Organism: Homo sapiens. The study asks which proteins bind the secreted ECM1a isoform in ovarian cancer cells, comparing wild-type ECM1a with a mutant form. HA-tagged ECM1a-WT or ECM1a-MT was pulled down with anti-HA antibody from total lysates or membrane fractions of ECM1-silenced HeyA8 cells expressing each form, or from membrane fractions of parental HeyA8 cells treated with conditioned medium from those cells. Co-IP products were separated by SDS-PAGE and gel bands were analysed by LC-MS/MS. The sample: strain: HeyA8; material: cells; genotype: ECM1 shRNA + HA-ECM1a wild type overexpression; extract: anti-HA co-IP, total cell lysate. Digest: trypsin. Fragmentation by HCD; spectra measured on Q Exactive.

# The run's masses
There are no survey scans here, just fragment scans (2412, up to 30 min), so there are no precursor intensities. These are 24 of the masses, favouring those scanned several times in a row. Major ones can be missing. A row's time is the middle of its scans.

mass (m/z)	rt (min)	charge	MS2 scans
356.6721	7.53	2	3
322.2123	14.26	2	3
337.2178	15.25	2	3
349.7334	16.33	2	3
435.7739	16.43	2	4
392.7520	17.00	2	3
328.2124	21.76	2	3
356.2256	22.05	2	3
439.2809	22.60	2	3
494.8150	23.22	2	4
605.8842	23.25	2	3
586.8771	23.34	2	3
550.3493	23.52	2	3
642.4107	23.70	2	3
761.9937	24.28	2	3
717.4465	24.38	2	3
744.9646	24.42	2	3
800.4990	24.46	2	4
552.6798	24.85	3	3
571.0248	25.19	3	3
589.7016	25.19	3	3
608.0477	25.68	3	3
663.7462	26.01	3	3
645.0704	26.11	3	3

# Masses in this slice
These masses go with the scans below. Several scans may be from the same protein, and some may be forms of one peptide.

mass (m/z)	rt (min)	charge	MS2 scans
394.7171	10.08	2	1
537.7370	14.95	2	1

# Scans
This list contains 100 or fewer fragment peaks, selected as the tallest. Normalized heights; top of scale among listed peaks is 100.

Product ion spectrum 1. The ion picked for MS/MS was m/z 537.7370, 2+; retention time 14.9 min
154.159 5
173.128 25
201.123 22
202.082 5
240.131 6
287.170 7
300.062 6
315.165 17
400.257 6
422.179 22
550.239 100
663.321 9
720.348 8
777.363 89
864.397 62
Candidate: [Gln->pyro-Glu]-QWLNMDER
Probability correct: 0.80
Other candidates: another sequence or form, probability 0.20
Identified fragments: y4 550.239, y6 777.363

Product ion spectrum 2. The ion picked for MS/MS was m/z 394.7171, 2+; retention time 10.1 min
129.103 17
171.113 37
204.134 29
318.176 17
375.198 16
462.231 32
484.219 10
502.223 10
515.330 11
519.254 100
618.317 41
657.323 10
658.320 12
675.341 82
Candidate: LGVSQER
Probability correct: 0.95
Identified fragments: y4 519.254, y5 618.317, y6 675.341, b2 171.113, y4-NH3 502.223, y6-H2O 657.323, y6-NH3 658.320

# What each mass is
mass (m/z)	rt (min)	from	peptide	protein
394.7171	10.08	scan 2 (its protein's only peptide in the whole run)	LGVSQER	LRCH2 (rests on one peptide)
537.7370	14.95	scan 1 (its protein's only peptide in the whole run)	[Gln->pyro-Glu]-QWLNMDER (uncertain)	ASCC3, if the peptide is right (rests on one peptide)